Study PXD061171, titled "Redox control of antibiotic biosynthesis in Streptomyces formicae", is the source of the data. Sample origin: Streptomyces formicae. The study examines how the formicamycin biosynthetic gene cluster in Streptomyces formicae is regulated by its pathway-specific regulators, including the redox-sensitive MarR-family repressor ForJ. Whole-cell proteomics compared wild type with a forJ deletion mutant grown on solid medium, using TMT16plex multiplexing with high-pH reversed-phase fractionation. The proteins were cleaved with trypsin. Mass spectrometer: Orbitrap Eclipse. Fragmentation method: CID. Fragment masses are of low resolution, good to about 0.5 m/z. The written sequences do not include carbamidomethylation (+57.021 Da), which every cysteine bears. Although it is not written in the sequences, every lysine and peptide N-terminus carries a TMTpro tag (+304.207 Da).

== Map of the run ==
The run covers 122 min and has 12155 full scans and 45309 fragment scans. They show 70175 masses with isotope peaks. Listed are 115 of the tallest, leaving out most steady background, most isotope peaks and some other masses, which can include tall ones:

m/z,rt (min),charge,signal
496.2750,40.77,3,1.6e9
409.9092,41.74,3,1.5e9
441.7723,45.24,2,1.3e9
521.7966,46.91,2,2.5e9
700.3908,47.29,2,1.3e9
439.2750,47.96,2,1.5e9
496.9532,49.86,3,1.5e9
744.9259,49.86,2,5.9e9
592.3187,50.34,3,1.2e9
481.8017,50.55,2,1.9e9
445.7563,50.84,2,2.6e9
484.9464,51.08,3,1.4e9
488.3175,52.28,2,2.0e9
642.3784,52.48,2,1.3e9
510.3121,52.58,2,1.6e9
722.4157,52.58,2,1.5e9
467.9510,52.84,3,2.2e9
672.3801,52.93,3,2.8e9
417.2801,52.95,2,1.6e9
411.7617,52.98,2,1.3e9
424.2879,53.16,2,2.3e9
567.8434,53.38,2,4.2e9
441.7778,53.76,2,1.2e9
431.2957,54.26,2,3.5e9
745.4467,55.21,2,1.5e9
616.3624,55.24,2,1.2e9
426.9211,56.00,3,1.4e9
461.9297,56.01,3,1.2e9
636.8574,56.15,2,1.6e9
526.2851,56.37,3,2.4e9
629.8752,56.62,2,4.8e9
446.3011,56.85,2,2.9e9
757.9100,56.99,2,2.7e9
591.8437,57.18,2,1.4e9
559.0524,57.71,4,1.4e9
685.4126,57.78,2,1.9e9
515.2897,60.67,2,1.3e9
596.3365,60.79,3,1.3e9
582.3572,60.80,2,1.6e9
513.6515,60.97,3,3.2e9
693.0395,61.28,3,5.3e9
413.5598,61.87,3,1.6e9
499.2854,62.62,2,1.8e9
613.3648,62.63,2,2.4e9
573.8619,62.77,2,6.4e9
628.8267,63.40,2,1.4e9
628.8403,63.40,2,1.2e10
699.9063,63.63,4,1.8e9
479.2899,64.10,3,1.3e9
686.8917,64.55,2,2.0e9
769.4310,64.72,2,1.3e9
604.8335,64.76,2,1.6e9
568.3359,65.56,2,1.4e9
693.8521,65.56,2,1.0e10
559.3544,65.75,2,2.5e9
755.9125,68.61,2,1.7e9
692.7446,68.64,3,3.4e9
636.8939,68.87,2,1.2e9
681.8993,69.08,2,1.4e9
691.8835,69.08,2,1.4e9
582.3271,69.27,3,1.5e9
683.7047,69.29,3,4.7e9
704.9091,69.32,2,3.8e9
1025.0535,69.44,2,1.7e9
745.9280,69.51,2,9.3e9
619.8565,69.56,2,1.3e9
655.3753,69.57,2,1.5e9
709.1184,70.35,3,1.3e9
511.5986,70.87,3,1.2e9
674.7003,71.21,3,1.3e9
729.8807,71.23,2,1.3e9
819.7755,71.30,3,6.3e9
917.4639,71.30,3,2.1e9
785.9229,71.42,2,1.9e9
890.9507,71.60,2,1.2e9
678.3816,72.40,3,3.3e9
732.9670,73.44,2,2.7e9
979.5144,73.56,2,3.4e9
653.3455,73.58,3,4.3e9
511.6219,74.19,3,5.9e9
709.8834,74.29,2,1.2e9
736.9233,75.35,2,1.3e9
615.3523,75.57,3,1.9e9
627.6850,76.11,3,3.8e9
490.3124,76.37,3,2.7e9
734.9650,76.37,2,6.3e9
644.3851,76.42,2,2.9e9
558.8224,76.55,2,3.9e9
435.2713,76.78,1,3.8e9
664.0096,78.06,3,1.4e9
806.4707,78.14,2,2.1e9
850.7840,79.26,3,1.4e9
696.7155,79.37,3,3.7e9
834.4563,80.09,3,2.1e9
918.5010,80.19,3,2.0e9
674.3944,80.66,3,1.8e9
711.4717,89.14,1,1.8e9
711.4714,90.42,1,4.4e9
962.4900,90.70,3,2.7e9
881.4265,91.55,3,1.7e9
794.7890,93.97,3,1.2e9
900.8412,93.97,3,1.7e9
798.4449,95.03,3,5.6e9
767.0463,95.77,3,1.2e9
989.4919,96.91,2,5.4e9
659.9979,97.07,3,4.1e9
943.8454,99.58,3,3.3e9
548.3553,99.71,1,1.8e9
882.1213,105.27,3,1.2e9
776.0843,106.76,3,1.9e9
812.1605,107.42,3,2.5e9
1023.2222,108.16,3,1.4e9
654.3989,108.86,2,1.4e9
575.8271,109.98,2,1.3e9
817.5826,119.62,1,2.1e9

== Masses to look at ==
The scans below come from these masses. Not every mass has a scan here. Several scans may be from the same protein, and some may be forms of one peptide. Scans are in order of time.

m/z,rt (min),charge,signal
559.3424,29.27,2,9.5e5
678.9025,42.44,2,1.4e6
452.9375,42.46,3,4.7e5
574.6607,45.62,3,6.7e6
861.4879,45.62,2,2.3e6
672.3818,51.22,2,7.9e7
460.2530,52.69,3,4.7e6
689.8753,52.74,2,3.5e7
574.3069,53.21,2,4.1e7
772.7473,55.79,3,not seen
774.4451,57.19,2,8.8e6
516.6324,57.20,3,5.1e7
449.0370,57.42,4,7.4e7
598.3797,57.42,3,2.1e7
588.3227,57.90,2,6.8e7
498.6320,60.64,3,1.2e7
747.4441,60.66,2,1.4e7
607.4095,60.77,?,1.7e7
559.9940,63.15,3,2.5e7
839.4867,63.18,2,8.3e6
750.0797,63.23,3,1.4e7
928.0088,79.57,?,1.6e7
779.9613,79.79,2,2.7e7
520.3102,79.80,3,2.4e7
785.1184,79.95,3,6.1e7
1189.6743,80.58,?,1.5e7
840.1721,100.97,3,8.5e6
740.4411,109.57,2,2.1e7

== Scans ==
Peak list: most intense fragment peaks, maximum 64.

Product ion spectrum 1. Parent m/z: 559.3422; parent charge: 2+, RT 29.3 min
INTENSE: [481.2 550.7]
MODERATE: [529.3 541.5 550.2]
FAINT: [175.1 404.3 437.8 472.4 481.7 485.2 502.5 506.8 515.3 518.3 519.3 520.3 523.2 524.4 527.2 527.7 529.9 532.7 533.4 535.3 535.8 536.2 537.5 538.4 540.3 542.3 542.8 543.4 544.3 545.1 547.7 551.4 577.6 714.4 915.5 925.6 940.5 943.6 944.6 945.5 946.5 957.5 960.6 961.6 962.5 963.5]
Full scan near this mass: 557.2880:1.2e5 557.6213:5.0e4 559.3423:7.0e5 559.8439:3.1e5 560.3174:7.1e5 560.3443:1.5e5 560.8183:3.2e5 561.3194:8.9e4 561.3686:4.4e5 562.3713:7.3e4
Peak labels: {"b_7": 943.6, "b_7(2+)": 472.4, "y_6-H2O": 540.3, "y_6-NH3": 541.5, "parent-H2O(2+)": 550.7, "b_7 iso1": 944.6}
Putative peptide: VRPGAASR (0.90)
Source protein: Uncharacterized protein (KY5_2708c, A0A291Q881)

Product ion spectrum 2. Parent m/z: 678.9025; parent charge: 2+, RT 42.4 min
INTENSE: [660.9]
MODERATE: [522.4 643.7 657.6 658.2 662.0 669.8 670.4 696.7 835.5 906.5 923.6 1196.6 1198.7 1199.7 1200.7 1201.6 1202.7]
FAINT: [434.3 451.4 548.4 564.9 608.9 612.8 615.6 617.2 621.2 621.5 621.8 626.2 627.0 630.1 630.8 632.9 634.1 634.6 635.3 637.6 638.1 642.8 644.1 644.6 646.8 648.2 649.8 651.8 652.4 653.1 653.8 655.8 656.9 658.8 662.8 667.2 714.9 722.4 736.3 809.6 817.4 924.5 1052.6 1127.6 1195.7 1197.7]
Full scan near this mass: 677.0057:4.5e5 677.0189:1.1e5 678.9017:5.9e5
Peak labels: {"y_1 +K": 451.4, "y_2 +A": 522.4, "y_3 +V": 621.5, "y_4 +T": 722.4, "y_5 +S": 809.6, "y_6 +N": 923.6, "b_1 +E": 434.3, "b_2 +N": 548.4, "b_3 +S": 635.3, "b_4 +T": 736.3, "b_5 +V": 835.5, "b_6 +A": 906.5, "b_5-H2O": 817.4, "parent-H2O(2+)": 669.8, "y_6 iso1": 924.5}
Putative peptide: ENSTVAK (0.99)
Source protein: Probable helicase HelY (KY5_1432c, A0A291Q3V7)

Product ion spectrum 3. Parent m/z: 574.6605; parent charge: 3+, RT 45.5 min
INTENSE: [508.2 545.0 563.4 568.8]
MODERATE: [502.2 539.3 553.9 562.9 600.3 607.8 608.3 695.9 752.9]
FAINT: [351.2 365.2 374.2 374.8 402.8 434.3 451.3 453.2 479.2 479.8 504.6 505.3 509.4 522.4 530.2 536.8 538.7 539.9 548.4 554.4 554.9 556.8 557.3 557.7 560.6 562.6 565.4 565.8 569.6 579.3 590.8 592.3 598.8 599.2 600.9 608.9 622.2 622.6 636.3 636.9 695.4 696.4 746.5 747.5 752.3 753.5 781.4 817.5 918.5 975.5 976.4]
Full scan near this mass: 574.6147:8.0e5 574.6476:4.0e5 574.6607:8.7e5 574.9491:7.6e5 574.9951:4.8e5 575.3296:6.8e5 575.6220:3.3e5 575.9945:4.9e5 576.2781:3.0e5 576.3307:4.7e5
Peak labels: {"y_1 +K": 451.3, "y_2 +G": 508.2, "y_3 +A": 579.3, "y_5 +PA": 747.5, "y_6(2+) +G": 402.8, "y_9(2+) +TAT": 539.3, "b_5": 746.5, "b_6 +A": 817.5, "b_7 +T": 918.5, "b_8 +G": 975.5, "b_11(2+) +PAA": 607.8, "b_8-H2O(2+)": 479.2, "b_10-H2O(2+)": 563.4, "b_11-H2O(2+)": 598.8, "parent-H2O(3+)": 568.8, "y_2 iso1": 509.4}
Putative peptide: EPGGTATGPAAGK (0.99)
Source protein: chitinase (KY5_1172, A0A291Q350)

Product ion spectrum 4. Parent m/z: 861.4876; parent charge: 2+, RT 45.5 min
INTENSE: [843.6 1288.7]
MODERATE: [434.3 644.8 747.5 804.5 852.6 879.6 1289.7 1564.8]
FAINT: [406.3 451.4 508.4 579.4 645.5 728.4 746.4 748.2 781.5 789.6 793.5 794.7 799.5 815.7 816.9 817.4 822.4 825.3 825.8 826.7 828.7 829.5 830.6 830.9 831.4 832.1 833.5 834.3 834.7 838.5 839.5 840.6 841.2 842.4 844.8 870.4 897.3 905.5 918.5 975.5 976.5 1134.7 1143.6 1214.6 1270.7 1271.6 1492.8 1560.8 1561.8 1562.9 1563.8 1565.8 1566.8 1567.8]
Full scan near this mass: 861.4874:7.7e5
Same neutral mass as scan 3, in a different charge state and at about the same time. Recurring here: that scan's b_5, b_6, b_7, b_8, y_1, y_2, y_3 and y_5.
Peak labels: {"y_1 +K": 451.4, "y_2 +G": 508.4, "y_3 +A": 579.4, "y_5 +PA": 747.5, "y_6 +G": 804.5, "y_7 +T": 905.5, "y_10 +GTA": 1134.7, "y_12 +PG": 1288.7, "y_12(2+)": 644.8, "b_1 +E": 434.3, "b_5": 746.4, "b_6 +A": 817.4, "b_7 +T": 918.5, "b_8 +G": 975.5, "b_10 +PA": 1143.6, "b_11 +A": 1214.6, "b_12 +G": 1271.6, "y_12-H2O": 1270.7, "b_5-H2O": 728.4, "b_6-H2O": 799.5, "a_1": 406.3, "a_6": 789.6, "parent-H2O(2+)": 852.6, "y_12 iso1": 1289.7}
Putative peptide: EPGGTATGPAAGK (0.99)
Source protein: chitinase (KY5_1172, A0A291Q350)

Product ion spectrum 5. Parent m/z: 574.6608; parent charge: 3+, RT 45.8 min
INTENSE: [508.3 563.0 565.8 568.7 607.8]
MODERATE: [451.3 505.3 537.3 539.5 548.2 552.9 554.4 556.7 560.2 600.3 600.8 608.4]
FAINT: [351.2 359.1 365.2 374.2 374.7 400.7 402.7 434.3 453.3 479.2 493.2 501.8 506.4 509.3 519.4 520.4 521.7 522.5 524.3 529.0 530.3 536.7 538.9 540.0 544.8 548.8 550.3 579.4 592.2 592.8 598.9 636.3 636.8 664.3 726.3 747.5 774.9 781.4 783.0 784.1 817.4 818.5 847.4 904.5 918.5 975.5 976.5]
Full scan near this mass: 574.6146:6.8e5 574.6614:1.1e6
The same neutral mass as scan 4, at another charge and at about the same time. Shared peaks include scan 4's b_1, b_6, b_7, b_8, y_1, y_2, y_3 and y_5.
Peak labels: {"y_1 +K": 451.3, "y_2 +G": 508.3, "y_3 +A": 579.4, "y_5 +PA": 747.5, "y_6(2+) +G": 402.7, "y_7(2+) +T": 453.3, "y_9(2+) +TA": 539.5, "b_1 +E": 434.3, "b_6": 817.4, "b_7 +T": 918.5, "b_8 +G": 975.5, "b_9(2+) +P": 536.7, "b_11(2+) +AA": 607.8, "b_8-H2O(2+)": 479.2, "b_11-H2O(2+)": 598.9, "a_3": 560.2, "y_5(2+) or b_5(2+)": 374.2, "parent-H2O(3+)": 568.7, "y_2 iso1": 509.3}
Putative peptide: EPGGTATGPAAGK (0.99)
Source protein: chitinase (KY5_1172, A0A291Q350)

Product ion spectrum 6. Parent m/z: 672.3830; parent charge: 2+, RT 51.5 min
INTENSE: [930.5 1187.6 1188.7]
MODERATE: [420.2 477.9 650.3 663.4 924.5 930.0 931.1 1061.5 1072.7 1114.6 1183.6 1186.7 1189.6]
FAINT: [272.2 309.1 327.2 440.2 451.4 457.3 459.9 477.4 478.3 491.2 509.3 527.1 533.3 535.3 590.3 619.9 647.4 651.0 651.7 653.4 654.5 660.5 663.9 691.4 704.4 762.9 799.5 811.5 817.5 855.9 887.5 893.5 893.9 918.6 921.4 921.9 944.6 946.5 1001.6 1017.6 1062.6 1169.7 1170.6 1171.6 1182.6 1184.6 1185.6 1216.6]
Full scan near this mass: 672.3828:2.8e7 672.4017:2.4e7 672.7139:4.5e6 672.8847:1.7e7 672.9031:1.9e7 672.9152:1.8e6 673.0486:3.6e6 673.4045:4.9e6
Peak labels: {"y_5": 457.3, "y_7 +PV": 653.4, "y_9 +GT": 811.5, "y_10 +I": 924.5, "b_1 +D": 420.2, "b_2 +I": 533.3, "b_3 +G": 590.3, "b_4 +T": 691.4, "b_6 +PV": 887.5, "b_7 +G": 944.6, "b_8 +G": 1001.6, "b_10 +PA": 1169.7, "y_5-NH3": 440.2, "parent-H2O(2+)": 663.4}
Putative peptide: DIGTPVGGPAR (0.98)
Source protein: Carrier domain-containing protein (KY5_2298c, A0A291Q723)

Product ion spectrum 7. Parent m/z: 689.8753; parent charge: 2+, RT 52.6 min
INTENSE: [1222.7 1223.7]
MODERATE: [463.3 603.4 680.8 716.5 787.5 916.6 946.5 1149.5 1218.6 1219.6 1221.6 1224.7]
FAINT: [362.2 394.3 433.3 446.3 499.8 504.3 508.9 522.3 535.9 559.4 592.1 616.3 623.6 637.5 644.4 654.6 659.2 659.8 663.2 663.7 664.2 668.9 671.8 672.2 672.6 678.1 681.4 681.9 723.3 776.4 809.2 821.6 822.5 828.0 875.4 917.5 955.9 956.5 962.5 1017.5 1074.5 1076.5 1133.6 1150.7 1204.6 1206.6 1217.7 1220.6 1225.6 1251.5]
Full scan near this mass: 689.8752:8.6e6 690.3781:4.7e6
Peak labels: {"y_4": 463.3, "y_6 +AE": 663.2, "y_7 +L": 776.4, "y_8 +V": 875.4, "y_9 +A": 946.5, "y_10 +A": 1017.5, "b_1 +G": 362.2, "b_2 +A": 433.3, "b_3 +A": 504.3, "b_4 +V": 603.4, "b_5 +L": 716.5, "b_6 +A": 787.5, "b_7 +E": 916.6, "b_8 +C": 1076.5, "b_9 +G": 1133.6, "b_10 +A": 1204.6, "y_4-NH3": 446.3, "parent-H2O(2+)": 680.8, "b_7 iso1": 917.5}
Putative peptide: GAAVLAECGAR (0.99)
Source protein: Carrier domain-containing protein (KY5_2298c, A0A291Q723)

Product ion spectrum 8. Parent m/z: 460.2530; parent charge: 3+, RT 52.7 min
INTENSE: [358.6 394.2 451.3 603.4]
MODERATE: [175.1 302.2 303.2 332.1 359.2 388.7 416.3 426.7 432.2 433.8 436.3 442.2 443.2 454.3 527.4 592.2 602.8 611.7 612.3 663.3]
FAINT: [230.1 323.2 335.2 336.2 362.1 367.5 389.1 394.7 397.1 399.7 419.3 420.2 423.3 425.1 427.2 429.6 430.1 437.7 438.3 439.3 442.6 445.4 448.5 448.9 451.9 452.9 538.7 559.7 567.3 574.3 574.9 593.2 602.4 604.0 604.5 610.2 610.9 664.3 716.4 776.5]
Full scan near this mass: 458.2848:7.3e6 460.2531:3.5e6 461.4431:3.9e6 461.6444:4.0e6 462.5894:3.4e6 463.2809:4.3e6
The same neutral mass as scan 7, in a different charge state and at about the same time. The peaks in common include that scan's b_1, b_4, b_5, y_6 and y_7.
Peak labels: {"y_1 +R": 175.1, "y_3 +GA": 303.2, "y_5 +EC": 592.2, "y_6 +A": 663.3, "y_6(2+)": 332.1, "y_7 +L": 776.5, "y_7(2+)": 388.7, "y_8(2+) +V": 438.3, "b_1 +G": 362.1, "b_4 +AAV": 603.4, "b_5 +L": 716.4, "b_5(2+)": 358.6, "b_6(2+) +A": 394.2, "b_8(2+) +EC": 538.7, "b_9(2+) +G": 567.3, "b_10(2+) +A": 602.8, "y_6-H2O(2+)": 323.2, "parent-H2O(3+)": 454.3, "y_5 iso1": 593.2, "y_6 iso1": 664.3}
Putative peptide: GAAVLAECGAR (0.98)
Source protein: Carrier domain-containing protein (KY5_2298c, A0A291Q723)

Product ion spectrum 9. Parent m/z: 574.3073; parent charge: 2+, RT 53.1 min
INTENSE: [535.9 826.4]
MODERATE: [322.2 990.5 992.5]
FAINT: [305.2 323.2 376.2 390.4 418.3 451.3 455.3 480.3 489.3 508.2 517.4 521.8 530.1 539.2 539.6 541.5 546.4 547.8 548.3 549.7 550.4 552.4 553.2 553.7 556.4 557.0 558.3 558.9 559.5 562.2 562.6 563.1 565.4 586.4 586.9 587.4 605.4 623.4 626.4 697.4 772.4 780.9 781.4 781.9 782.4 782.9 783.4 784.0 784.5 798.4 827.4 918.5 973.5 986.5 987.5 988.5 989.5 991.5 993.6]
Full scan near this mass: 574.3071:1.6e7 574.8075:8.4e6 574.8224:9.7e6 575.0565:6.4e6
Peak labels: {"y_2 +FR": 322.2, "y_3 +E": 451.3, "y_6 +YSA": 772.4, "b_1 +A": 376.2, "b_2 +Y": 539.2, "b_3 +S": 626.4, "b_4 +A": 697.4, "b_5 +E": 826.4, "b_6 +F": 973.5, "a_5": 798.4, "parent-H2O(2+)": 565.4, "b_5 iso1": 827.4}
Putative peptide: AYSAEFR (0.99)
Source protein: Uncharacterized protein (KY5_3055c, A0A291Q9C2)

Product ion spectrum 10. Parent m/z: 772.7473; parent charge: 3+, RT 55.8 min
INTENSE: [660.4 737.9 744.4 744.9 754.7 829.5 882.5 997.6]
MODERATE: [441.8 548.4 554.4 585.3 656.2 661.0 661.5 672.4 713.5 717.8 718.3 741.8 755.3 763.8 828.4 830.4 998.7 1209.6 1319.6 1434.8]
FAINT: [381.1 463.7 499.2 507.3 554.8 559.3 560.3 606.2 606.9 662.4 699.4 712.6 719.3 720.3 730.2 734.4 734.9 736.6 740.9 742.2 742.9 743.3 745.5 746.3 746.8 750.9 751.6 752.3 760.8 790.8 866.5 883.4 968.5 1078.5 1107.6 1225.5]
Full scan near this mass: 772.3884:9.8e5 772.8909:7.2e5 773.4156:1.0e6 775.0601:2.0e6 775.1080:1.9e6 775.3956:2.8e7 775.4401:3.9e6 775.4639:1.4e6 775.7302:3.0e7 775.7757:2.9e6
Peak labels: {"y_5": 585.3, "y_6 +S": 672.4, "y_8 +PL": 882.5, "y_8(2+)": 441.8, "y_11 +PGA": 1107.6, "y_11(2+)": 554.4, "y_13 +PD": 1319.6, "y_13(2+)": 660.4, "y_15(2+) +PA": 744.4, "y_17(2+) +PA": 828.4, "b_6": 829.5, "b_8 +PA": 997.6, "b_10 +PD": 1209.6, "b_13 +PGA": 1434.8, "b_13(2+)": 717.8, "b_16(2+) +PLS": 866.5, "b_6 iso1": 830.4, "y_8 iso1": 883.4, "b_8 iso1": 998.7}
Putative peptide: SAPTPAPAPDPGAPLSPGQQR (0.90)
Source protein: Carrier domain-containing protein (KY5_2298c, A0A291Q723)

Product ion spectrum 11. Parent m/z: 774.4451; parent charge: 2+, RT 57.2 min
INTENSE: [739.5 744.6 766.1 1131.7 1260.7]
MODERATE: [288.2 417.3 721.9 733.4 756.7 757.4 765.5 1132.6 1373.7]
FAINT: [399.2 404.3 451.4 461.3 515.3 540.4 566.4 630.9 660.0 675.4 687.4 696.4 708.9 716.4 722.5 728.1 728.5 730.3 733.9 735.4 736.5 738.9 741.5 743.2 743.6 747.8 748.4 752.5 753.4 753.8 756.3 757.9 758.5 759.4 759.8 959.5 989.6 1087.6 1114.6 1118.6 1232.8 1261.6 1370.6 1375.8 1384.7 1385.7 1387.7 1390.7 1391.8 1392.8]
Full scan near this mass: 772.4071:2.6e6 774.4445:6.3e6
Peak labels: {"y_2 +LR": 288.2, "y_3 +E": 417.3, "y_6 +LAD": 716.4, "y_9 +VGS": 959.5, "y_10 +Q": 1087.6, "b_1 +R": 461.3, "b_8": 1131.7, "b_8(2+)": 566.4, "b_9 +E": 1260.7, "b_9(2+)": 630.9, "b_10 +L": 1373.7, "b_10(2+)": 687.4, "y_3-H2O": 399.2, "y_4-NH3": 515.3, "b_4-NH3": 728.5, "b_8-NH3": 1114.6, "a_9": 1232.8, "parent-H2O(2+)": 765.5, "b_8 iso1": 1132.6, "b_9 iso1": 1261.6}
Putative peptide: RQVGSLADELR (0.95)
Source protein: Acetoacetyl-CoA synthetase (KY5_1122c, A0A291Q302)

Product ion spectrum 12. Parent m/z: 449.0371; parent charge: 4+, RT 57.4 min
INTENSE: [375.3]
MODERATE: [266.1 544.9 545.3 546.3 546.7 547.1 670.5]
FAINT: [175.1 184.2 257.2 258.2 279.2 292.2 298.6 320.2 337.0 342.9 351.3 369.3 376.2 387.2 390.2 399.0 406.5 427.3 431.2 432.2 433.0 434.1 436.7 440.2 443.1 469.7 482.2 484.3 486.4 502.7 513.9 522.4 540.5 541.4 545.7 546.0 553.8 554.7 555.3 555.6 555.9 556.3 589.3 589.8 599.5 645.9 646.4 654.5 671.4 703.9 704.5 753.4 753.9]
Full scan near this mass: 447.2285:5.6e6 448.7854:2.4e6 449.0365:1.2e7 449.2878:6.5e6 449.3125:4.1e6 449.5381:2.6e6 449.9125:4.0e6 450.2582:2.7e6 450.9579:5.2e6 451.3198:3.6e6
Peak labels: {"y_1 +R": 175.1, "y_3 +VI": 387.2, "y_4 +V": 486.4, "y_5 +L": 599.5, "y_6 +A": 670.5, "b_4(3+)": 375.3, "b_8(3+)": 502.7, "b_9(3+) +I": 540.5, "y_6 iso1": 671.4}
Putative peptide: KRDDALVVIR (0.95)
Source protein: Uncharacterized protein (KY5_3055c, A0A291Q9C2)

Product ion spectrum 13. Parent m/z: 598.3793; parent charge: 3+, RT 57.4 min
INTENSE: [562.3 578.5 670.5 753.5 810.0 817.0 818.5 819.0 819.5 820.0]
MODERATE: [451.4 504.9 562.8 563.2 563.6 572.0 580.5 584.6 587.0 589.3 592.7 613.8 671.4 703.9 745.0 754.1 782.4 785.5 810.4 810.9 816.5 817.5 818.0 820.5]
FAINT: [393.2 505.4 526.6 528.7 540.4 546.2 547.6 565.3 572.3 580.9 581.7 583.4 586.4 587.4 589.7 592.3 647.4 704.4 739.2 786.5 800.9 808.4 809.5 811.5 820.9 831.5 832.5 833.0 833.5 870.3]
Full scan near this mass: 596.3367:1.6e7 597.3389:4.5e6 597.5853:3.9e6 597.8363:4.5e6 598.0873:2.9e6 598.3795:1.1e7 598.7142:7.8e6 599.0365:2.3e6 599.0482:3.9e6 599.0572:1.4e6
Peak labels: {"y_6": 670.5, "y_7 +D": 785.5, "b_4(2+)": 562.3, "b_7(2+) +ALV": 703.9, "b_8(2+) +V": 753.5, "b_9(2+) +I": 810.0, "y_6 iso1": 671.4, "y_7 iso1": 786.5}
Putative peptide: KRDDALVVIR (0.65)
Source protein: Uncharacterized protein (KY5_3055c, A0A291Q9C2), if the peptide is right

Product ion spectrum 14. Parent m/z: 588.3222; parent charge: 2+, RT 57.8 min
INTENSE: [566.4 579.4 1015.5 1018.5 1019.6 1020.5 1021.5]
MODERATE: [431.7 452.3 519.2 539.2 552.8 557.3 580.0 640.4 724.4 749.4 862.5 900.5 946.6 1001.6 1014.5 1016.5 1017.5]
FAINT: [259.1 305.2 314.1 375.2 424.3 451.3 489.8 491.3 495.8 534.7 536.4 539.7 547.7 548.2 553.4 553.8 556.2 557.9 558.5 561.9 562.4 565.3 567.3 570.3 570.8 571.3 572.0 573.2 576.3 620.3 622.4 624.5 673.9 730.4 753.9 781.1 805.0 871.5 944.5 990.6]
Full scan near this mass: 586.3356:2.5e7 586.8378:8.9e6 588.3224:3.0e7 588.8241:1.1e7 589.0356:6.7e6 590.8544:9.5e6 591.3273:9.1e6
Peak labels: {"y_4": 536.4, "y_6 +ST": 724.4, "b_1 +F": 452.3, "b_2 +S": 539.2, "b_3 +T": 640.4, "b_5 +PY": 900.5, "b_6 +T": 1001.6, "y_2-NH3": 259.1, "y_4-NH3": 519.2, "y_5-NH3": 620.3, "b_3-H2O": 622.4, "a_1": 424.3, "parent-H2O(2+)": 579.4}
Putative peptide: FSTPYTR (0.95)
Source protein: Acetoacetyl-CoA synthetase (KY5_1122c, A0A291Q302)

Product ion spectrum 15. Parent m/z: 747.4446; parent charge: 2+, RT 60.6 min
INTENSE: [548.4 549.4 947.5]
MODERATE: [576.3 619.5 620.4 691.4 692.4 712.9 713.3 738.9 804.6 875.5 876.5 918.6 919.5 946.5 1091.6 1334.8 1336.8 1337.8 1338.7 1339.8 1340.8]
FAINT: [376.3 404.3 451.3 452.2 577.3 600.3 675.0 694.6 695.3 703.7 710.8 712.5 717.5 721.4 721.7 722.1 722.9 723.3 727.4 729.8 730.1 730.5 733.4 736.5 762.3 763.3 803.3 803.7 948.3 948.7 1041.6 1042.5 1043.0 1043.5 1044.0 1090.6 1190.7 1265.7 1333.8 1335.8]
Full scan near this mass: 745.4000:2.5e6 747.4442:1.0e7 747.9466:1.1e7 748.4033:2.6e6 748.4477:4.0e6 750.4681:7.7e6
Peak labels: {"y_1 +K": 451.3, "y_3 +AP": 619.5, "y_6 +DAL": 918.6, "y_8 +GD": 1090.6, "b_1 +V": 404.3, "b_3 +GD": 576.3, "b_4 +D": 691.4, "b_5 +A": 762.3, "b_6 +L": 875.5, "b_7 +A": 946.5, "b_8 +P": 1043.5, "a_1": 376.3, "y_2 or a_3": 548.4, "y_3 iso1": 620.4, "b_5 iso1": 763.3}
Putative peptide: VGDDALAPK (0.99)
Source protein: Probable helicase HelY (KY5_1432c, A0A291Q3V7)

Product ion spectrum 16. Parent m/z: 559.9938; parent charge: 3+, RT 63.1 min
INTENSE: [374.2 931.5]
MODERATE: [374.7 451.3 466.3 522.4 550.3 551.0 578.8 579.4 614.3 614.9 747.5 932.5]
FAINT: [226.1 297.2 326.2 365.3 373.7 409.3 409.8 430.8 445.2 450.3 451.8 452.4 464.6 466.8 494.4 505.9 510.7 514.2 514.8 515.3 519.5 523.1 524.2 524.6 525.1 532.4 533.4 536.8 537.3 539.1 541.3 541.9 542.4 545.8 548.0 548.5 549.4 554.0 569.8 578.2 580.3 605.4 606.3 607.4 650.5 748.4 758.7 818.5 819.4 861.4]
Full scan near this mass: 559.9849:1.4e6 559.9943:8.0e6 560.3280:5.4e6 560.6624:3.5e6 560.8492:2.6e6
Peak labels: {"y_1 +K": 451.3, "y_2 +A": 522.4, "y_3 +G": 579.4, "y_4 +A": 650.5, "y_5 +P": 747.5, "y_5(2+)": 374.2, "y_8(2+) +PDL": 536.8, "b_3 +SDV": 606.3, "b_5 +PD": 818.5, "b_5(2+)": 409.8, "b_6 +L": 931.5, "b_6(2+)": 466.3, "b_7(2+) +P": 514.8, "b_8(2+) +A": 550.3, "b_9(2+) +G": 578.8, "b_10(2+) +A": 614.3, "y_3 iso1": 580.3, "b_3 iso1": 607.4, "y_5 iso1": 748.4, "b_5 iso1": 819.4, "b_6 iso1": 932.5}
Putative peptide: SDVPDLPAGAK (0.99)
Source protein: Carrier domain-containing protein (KY5_2298c, A0A291Q723)

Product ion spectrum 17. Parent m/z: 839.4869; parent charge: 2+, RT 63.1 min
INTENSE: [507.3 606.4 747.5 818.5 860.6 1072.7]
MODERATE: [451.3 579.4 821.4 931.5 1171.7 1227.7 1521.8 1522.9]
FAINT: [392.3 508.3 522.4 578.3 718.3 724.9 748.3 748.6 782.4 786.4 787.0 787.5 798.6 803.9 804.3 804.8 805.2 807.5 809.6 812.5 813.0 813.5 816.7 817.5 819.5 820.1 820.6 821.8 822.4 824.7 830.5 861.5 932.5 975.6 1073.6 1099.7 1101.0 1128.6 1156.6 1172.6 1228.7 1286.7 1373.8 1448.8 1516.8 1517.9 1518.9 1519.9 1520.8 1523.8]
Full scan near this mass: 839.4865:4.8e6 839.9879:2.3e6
The same neutral mass as scan 16, at another charge and at about the same time. The peaks in common include scan 16's b_3, b_5, b_6, y_1, y_2, y_3 and y_5.
Peak labels: {"y_1 +K": 451.3, "y_2 +A": 522.4, "y_3 +G": 579.4, "y_5 +PA": 747.5, "y_6 +L": 860.6, "y_7 +D": 975.6, "y_8 +P": 1072.7, "y_9 +V": 1171.7, "y_10 +D": 1286.7, "b_1 +S": 392.3, "b_2 +D": 507.3, "b_3 +V": 606.4, "b_5 +PD": 818.5, "b_6 +L": 931.5, "b_8 +PA": 1099.7, "b_9 +G": 1156.6, "b_10 +A": 1227.7, "a_3": 578.3, "a_9": 1128.6, "parent-H2O(2+)": 830.5, "b_2 iso1": 508.3, "b_5 iso1": 819.5, "y_6 iso1": 861.5, "b_6 iso1": 932.5, "y_8 iso1": 1073.6, "y_9 iso1": 1172.6, "b_10 iso1": 1228.7}
Putative peptide: SDVPDLPAGAK (0.99)
Source protein: Carrier domain-containing protein (KY5_2298c, A0A291Q723)

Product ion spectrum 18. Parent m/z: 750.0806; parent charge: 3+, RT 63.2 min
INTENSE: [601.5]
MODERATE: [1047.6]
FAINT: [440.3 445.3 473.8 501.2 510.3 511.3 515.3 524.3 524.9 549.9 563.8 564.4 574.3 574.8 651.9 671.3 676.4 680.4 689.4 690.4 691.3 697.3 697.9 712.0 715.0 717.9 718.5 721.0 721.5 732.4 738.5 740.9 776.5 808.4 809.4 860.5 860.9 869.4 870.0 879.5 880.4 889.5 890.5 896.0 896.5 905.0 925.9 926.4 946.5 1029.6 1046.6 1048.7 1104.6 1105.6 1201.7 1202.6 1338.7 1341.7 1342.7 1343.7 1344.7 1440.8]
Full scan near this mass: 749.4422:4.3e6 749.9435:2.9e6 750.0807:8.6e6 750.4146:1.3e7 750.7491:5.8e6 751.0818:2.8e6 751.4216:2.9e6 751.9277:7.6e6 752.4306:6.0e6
Peak labels: {"y_5": 511.3, "y_8 +PAE": 808.4, "y_9 +A": 879.5, "y_11 +PQ": 1104.6, "y_12 +P": 1201.7, "y_12(2+)": 601.5, "y_13(2+) +T": 651.9, "y_14(2+) +G": 680.4, "b_4": 776.5, "b_5 +I": 889.5, "b_7 +GT": 1047.6, "b_11": 1440.8, "b_11(2+)": 721.0, "b_14(2+) +PAE": 869.4, "b_7-H2O": 1029.6, "b_8-H2O(2+)": 563.8, "b_10-H2O(2+)": 676.4, "b_11-H2O(2+)": 712.0, "b_14-H2O(2+)": 860.5, "y_8 iso1": 809.4, "y_9 iso1": 880.4, "b_5 iso1": 890.5, "b_7 iso1": 1048.7, "y_11 iso1": 1105.6, "y_12 iso1": 1202.6}
Putative peptide: ITEQIGTPPQAPAEAPAPR (0.99)
Source protein: Carrier domain-containing protein (KY5_2298c, A0A291Q723)

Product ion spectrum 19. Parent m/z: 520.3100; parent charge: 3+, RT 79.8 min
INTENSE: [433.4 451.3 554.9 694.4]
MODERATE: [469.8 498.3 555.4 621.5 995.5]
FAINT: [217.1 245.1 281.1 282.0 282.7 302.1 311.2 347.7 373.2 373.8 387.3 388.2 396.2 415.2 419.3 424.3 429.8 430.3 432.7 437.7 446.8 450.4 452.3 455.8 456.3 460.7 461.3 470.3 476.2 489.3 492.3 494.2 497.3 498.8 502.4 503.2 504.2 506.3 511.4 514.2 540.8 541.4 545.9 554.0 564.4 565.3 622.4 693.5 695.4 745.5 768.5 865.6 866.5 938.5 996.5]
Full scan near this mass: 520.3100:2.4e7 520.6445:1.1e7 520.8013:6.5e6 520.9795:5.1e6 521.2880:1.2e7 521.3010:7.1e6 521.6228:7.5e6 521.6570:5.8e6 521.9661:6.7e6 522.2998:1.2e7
Peak labels: {"y_1 +K": 451.3, "y_2 +I": 564.4, "y_2(2+)": 282.7, "y_3 +G": 621.5, "y_3(2+)": 311.2, "y_4 +F": 768.5, "y_5 +P": 865.6, "y_5(2+)": 433.4, "b_3 +M[+15.9949]LE": 694.4, "b_4(2+) +P": 396.2, "b_5 +F": 938.5, "b_5(2+)": 469.8, "b_6 +G": 995.5, "b_4-H2O(2+)": 387.3, "b_5-H2O(2+)": 460.7, "b_6(2+) or y_6(2+)": 498.3, "y_3 iso1": 622.4, "b_3 iso1": 695.4, "y_5 iso1": 866.5, "b_6 iso1": 996.5}
Putative peptide: M[+15.9949]LEPFGIK (0.99)
Source protein: Acetolactate synthase small subunit (KY5_5672, A0A291QFX6)

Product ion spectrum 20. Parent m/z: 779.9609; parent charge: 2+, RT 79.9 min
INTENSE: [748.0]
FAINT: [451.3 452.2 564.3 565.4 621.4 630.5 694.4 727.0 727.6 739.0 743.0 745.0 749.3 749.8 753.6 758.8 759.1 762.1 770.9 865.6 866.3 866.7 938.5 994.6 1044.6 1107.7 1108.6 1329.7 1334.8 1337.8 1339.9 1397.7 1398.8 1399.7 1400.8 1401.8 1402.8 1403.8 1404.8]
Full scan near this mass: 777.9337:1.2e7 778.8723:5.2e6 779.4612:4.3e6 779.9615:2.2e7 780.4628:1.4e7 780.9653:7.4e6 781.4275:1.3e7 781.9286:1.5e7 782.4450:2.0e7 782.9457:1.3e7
Same neutral mass as scan 19, at another charge and at about the same time. Recurring here: that scan's b_3, b_5, y_1, y_3 and y_5.
Peak labels: {"y_1 +K": 451.3, "y_3 +GI": 621.4, "y_5 +PF": 865.6, "y_6 +E": 994.6, "y_7 +L": 1107.7, "b_1 +M[+15.9949]": 452.2, "b_2 +L": 565.4, "b_3 +E": 694.4, "b_5 +PF": 938.5, "b_7 +GI": 1108.6, "parent-H2O(2+)": 770.9}
Putative peptide: M[+15.9949]LEPFGIK (0.99)
Source protein: Acetolactate synthase small subunit (KY5_5672, A0A291QFX6)

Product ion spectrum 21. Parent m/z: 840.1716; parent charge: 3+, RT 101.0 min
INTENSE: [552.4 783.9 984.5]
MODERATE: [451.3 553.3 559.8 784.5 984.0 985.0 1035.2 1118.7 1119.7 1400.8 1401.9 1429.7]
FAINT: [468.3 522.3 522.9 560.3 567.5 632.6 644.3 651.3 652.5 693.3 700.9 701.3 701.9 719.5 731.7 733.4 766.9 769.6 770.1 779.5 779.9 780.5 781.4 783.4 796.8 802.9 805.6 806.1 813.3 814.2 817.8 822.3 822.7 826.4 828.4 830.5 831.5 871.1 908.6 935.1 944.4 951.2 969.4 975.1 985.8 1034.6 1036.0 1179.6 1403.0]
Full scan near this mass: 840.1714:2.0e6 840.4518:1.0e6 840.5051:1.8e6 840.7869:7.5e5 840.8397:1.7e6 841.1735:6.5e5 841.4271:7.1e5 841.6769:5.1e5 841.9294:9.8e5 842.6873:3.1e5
Peak labels: {"y_1 +K": 451.3, "y_2 +T": 552.4, "y_3 +V": 651.3, "y_4 +Q": 779.5, "y_5 +E": 908.6, "y_7 +PL": 1118.7, "y_7(2+)": 559.8, "b_5": 830.5, "b_7(2+) +NV": 522.3, "b_9(2+) +ED": 644.3, "b_10 +L": 1400.8, "b_10(2+)": 700.9, "b_12(2+) +PL": 806.1, "b_15(2+) +EQV": 984.5, "b_16(2+) +T": 1034.6, "b_15-H2O(2+)": 975.1, "y_2 iso1": 553.3, "y_3 iso1": 652.5, "b_10 iso1": 1401.9}
Putative peptide: ITIVVNVEDLPLEQVTK (0.99)
Source protein: Acetolactate synthase small subunit (KY5_5672, A0A291QFX6)

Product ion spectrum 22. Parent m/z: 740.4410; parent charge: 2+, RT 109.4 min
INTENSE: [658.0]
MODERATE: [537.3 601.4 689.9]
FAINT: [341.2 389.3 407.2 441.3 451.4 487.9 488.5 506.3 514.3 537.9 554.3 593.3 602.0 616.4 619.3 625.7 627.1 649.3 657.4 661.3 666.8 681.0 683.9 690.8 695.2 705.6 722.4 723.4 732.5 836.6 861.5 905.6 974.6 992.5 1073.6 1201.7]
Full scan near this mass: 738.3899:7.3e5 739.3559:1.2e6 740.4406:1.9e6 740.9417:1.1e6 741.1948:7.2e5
Peak labels: {"y_3 +QLF": 407.2, "y_4 +V": 506.3, "y_5 +I": 619.3, "b_4": 732.5, "b_5 +E": 861.5, "b_6 +I": 974.6, "b_7 +V": 1073.6, "b_8 +Q": 1201.7, "y_5-H2O": 601.4}
Putative peptide: SQIVEIVQLF (0.90)
Source protein: Acetolactate synthase small subunit (KY5_5672, A0A291QFX6)

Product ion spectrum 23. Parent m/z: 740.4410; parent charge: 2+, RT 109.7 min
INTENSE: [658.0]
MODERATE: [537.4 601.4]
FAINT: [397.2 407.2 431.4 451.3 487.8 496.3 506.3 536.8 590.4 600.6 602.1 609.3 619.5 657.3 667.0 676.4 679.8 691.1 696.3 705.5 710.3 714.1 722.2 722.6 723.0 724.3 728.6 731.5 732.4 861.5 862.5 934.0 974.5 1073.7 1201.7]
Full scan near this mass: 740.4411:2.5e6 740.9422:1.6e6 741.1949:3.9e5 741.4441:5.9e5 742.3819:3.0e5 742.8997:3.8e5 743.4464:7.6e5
The same precursor as scan 22 and at about the same time. Shared peaks include scan 22's b_5, b_6, b_7, b_8, y_3 and y_4.
Peak labels: {"y_3 +QLF": 407.2, "y_4 +V": 506.3, "b_5": 861.5, "b_6 +I": 974.5, "b_7 +V": 1073.7, "b_8 +Q": 1201.7, "y_5-H2O": 601.4, "b_5 iso1": 862.5}
Putative peptide: SQIVEIVQLF (0.90)
Source protein: Acetolactate synthase small subunit (KY5_5672, A0A291QFX6)

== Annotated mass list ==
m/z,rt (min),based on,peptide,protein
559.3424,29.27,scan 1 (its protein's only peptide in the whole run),VRPGAASR,Uncharacterized protein (A0A291Q881) (rests on one peptide)
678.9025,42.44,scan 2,ENSTVAK,Probable helicase HelY (A0A291Q3V7)
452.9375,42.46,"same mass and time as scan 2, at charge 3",ENSTVAK,Probable helicase HelY (A0A291Q3V7)
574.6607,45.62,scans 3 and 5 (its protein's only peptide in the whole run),EPGGTATGPAAGK,chitinase (A0A291Q350) (rests on one peptide)
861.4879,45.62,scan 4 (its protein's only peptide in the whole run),EPGGTATGPAAGK,chitinase (A0A291Q350) (rests on one peptide)
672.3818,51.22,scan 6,DIGTPVGGPAR,Carrier domain-containing protein (A0A291Q723)
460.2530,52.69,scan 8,GAAVLAECGAR,Carrier domain-containing protein (A0A291Q723)
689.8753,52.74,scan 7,GAAVLAECGAR,Carrier domain-containing protein (A0A291Q723)
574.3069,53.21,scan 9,AYSAEFR,Uncharacterized protein (A0A291Q9C2)
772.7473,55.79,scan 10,SAPTPAPAPDPGAPLSPGQQR,Carrier domain-containing protein (A0A291Q723)
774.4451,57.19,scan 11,RQVGSLADELR,Acetoacetyl-CoA synthetase (A0A291Q302)
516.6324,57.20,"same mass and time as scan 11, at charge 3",RQVGSLADELR,Acetoacetyl-CoA synthetase (A0A291Q302)
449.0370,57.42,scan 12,KRDDALVVIR,Uncharacterized protein (A0A291Q9C2)
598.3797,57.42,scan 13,KRDDALVVIR (uncertain),"Uncharacterized protein (A0A291Q9C2), if the peptide is right"
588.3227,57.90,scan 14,FSTPYTR,Acetoacetyl-CoA synthetase (A0A291Q302)
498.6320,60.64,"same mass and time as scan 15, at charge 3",VGDDALAPK,Probable helicase HelY (A0A291Q3V7)
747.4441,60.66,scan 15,VGDDALAPK,Probable helicase HelY (A0A291Q3V7)
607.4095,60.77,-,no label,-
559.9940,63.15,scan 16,SDVPDLPAGAK,Carrier domain-containing protein (A0A291Q723)
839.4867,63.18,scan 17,SDVPDLPAGAK,Carrier domain-containing protein (A0A291Q723)
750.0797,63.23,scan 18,ITEQIGTPPQAPAEAPAPR,Carrier domain-containing protein (A0A291Q723)
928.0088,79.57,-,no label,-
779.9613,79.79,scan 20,M[+15.9949]LEPFGIK,Acetolactate synthase small subunit (A0A291QFX6)
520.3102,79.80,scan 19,M[+15.9949]LEPFGIK,Acetolactate synthase small subunit (A0A291QFX6)
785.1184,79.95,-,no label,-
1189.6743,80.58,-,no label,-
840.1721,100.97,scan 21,ITIVVNVEDLPLEQVTK,Acetolactate synthase small subunit (A0A291QFX6)
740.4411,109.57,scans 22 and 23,SQIVEIVQLF,Acetolactate synthase small subunit (A0A291QFX6)

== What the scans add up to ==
- Scans 2 and 15: 2 peptides of Probable helicase HelY (KY5_1432c, A0A291Q3V7). These scans cover residues 810-818 and 910-916 of its 936 residues.
- Scans 6, 7, 8, 10, 16, 17 and 18: 5 peptides of Carrier domain-containing protein (KY5_2298c, A0A291Q723). These scans cover residues 31-49, 952-972, 1383-1393, 1503-1513 and 1522-1532 of its 2641 residues.
- Scans 9 and 12: 2 peptides of Uncharacterized protein (KY5_3055c, A0A291Q9C2). These scans cover residues 92-98 and 109-118 of its 202 residues. Scan 13 may belong here too.
- Scans 11 and 14: 2 peptides of Acetoacetyl-CoA synthetase (KY5_1122c, A0A291Q302). These scans cover residues 68-74 and 132-142 of its 661 residues.
- Scans 19, 20, 21, 22 and 23: 3 peptides of Acetolactate synthase small subunit (KY5_5672, A0A291QFX6). These scans cover residues 48-64, 101-110 and 139-146 of its 175 residues.